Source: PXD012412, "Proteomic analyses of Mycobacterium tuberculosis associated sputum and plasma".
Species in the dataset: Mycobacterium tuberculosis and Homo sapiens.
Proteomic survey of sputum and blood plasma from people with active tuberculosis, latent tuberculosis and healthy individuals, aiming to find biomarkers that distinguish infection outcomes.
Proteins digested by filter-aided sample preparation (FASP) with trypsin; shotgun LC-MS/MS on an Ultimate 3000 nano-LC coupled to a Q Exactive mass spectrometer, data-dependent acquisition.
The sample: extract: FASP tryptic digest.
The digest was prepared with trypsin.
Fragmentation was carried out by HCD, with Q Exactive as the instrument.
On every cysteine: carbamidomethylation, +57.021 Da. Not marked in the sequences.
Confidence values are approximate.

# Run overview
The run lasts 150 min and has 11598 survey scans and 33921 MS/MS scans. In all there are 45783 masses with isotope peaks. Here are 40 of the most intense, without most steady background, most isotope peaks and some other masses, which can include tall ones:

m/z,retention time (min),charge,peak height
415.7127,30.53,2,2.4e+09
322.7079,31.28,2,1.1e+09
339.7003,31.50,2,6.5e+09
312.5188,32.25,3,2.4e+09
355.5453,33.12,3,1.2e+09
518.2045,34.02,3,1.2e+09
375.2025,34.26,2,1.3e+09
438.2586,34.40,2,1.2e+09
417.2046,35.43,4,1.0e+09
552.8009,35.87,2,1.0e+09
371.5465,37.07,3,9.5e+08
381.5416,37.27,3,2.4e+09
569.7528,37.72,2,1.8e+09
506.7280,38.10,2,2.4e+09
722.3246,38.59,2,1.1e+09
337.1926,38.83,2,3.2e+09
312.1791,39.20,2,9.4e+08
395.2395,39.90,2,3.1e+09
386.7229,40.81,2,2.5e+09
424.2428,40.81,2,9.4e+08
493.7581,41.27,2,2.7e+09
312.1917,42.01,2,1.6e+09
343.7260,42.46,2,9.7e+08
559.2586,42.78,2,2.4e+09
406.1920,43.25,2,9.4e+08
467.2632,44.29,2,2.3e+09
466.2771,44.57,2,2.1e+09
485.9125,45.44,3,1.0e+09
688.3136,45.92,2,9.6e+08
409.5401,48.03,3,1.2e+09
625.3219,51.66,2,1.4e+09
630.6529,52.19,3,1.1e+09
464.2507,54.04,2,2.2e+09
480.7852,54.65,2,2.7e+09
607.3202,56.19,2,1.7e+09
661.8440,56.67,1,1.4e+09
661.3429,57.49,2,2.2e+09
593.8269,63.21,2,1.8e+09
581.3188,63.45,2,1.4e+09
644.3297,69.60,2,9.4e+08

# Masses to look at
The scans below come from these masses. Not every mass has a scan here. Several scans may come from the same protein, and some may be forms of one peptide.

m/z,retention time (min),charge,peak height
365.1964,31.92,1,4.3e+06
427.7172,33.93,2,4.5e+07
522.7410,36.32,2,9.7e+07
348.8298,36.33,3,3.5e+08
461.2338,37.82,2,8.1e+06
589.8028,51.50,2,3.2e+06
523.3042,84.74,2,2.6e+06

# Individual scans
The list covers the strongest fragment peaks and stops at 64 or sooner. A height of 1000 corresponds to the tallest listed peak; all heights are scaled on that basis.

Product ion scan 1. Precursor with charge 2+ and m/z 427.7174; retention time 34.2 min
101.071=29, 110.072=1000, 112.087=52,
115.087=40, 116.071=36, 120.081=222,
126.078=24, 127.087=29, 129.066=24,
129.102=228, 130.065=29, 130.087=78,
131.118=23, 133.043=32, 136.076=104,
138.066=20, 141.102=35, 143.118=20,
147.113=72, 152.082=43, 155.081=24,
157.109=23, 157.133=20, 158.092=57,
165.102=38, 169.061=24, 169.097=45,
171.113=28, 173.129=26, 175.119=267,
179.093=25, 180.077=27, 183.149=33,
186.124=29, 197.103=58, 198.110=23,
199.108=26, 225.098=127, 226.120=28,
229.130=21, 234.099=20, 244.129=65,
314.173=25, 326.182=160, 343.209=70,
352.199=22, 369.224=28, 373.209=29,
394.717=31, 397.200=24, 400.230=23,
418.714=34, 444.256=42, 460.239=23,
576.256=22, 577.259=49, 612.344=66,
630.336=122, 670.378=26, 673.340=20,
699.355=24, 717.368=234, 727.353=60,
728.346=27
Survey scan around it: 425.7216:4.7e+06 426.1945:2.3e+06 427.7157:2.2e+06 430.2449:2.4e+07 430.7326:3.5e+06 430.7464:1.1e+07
Call: HSWTPAR
How sure: almost certain, 99%
Peak annotations:
  110.072 immonium H
  112.087 immonium R-NH3
  141.102 PA-CO internal
  157.109 y1-H2O
  158.092 y1-NH3
  169.097 PA internal
  171.113 TP-CO internal
  175.119 y1
  197.103 a2
  199.108 TP internal
  225.098 b2
  229.130 y2-NH3
  326.182 y3-NH3
  343.209 y3
  418.714 prec-H2O 2+
  444.256 y4
  630.336 y5
  699.355 y6-H2O
  717.368 y6

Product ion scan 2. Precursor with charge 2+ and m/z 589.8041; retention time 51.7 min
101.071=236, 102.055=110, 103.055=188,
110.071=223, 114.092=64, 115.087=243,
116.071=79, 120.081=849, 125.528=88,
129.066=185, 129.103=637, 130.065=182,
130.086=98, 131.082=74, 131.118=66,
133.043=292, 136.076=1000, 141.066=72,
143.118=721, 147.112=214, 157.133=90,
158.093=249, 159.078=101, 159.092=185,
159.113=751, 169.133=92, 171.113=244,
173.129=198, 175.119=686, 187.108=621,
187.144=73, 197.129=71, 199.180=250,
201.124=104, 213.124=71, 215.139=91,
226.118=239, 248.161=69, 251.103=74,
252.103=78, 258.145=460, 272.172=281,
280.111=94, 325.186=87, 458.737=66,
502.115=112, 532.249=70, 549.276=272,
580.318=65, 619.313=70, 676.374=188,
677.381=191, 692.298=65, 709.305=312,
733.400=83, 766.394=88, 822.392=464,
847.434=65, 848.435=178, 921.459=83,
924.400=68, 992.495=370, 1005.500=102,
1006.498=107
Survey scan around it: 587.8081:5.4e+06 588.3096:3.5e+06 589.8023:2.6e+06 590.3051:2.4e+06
Call: SVAVLCPYNR
How sure: almost certain, 99%
Peak annotations:
  133.043 immonium C(cam)
  136.076 immonium Y
  158.093 y1-NH3
  159.113 a2
  175.119 y1
  187.108 b2
  258.145 b3
  532.249 y4-NH3
  549.276 y4
  709.305 y5
  822.392 y6
  921.459 y7
  992.495 y8

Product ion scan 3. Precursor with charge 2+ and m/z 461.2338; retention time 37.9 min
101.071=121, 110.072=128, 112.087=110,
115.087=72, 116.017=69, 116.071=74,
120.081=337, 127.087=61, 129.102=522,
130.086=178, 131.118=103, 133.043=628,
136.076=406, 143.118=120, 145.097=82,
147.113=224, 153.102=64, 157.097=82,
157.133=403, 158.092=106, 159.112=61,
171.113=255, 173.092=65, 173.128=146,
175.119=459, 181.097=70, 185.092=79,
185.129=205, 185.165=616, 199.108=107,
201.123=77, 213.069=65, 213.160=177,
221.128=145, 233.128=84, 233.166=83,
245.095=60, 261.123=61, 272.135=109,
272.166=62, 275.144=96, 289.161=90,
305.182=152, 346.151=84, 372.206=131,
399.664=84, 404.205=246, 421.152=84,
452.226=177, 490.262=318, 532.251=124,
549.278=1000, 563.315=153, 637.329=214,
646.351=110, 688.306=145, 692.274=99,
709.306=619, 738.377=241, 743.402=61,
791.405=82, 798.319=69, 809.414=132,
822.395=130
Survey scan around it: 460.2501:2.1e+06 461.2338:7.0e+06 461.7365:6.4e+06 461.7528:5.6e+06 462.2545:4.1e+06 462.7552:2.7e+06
Compared with scan 2, the neutral mass is about 257.14 Da lighter. Recurring here: that scan's y1, y4, y5 and y6.
Call: VLCPYNR
How sure: almost certain, 99%
Peak annotations:
  112.087 immonium R-NH3
  133.043 immonium C(cam)
  136.076 immonium Y
  158.092 y1-NH3
  175.119 y1
  185.165 a2
  213.160 b2
  272.135 y2-NH3
  275.144 y4 2+
  289.161 y2
  421.152 CPY internal
  452.226 y3
  532.251 y4-NH3
  549.278 y4
  692.274 y5-NH3
  709.306 y5
  822.395 y6

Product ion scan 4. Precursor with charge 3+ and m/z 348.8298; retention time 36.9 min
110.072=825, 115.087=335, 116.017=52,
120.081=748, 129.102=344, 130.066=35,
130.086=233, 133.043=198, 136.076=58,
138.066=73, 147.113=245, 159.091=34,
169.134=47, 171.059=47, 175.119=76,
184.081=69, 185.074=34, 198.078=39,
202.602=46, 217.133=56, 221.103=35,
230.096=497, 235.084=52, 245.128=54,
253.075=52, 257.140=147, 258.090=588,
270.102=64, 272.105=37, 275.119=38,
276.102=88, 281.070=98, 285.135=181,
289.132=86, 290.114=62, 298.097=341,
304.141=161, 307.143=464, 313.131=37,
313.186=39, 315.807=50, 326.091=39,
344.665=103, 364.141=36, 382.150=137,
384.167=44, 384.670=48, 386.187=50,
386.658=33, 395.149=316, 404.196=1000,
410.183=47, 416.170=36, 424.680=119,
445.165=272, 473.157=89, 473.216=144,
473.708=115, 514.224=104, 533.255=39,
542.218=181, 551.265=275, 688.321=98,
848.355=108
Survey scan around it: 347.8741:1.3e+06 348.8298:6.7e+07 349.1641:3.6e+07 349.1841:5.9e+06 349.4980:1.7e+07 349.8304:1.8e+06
Call: VPCHFPCK
How sure: almost certain, 99%
Peak annotations:
  110.072 immonium H
  120.081 immonium F
  129.102 y1-H2O
  130.086 y1-NH3
  133.043 immonium C(cam)
  147.113 y1
  169.134 a2
  202.602 y3 2+
  217.133 FP-CO internal
  230.096 PC-CO internal
  245.128 FP internal
  257.140 HF-CO internal
  258.090 PC internal
  270.102 CH-CO internal
  285.135 HF internal
  289.132 y2-H2O
  290.114 y2-NH3
  298.097 CH internal
  307.143 y2
  315.807 y7 3+
  344.665 y5 2+
  386.187 y3-H2O
  395.149 PCH internal
  404.196 y3
  416.170 y6-NH3 2+
  424.680 y6 2+
  445.165 CHF internal
  533.255 y4-H2O
  542.218 PCHF internal
  551.265 y4
  688.321 y5
  848.355 y6

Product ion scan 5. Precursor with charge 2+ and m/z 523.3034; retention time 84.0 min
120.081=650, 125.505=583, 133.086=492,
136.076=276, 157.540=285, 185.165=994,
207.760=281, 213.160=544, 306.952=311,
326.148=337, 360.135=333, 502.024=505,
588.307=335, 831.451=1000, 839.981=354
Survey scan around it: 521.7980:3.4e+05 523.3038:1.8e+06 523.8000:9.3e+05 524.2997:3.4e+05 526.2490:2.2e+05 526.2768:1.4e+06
Call: no reliable match

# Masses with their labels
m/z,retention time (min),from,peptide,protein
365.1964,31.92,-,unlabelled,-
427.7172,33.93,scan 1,HSWTPAR,IGLV7-43 (or a close relative)
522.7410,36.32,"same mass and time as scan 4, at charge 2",VPCHFPCK,PIGR
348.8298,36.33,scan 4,VPCHFPCK,PIGR
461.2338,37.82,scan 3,VLCPYNR,PIGR (or a close relative)
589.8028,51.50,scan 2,SVAVLCPYNR,PIGR
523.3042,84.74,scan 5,unlabelled,-

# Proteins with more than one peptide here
- Scans 2, 3 and 4: 3 peptides of Polymeric immunoglobulin receptor (PIGR, P01833). These scans cover residues 366-375 and 480-487 of its 764 residues. 1 of the peptides could also come from a close relative.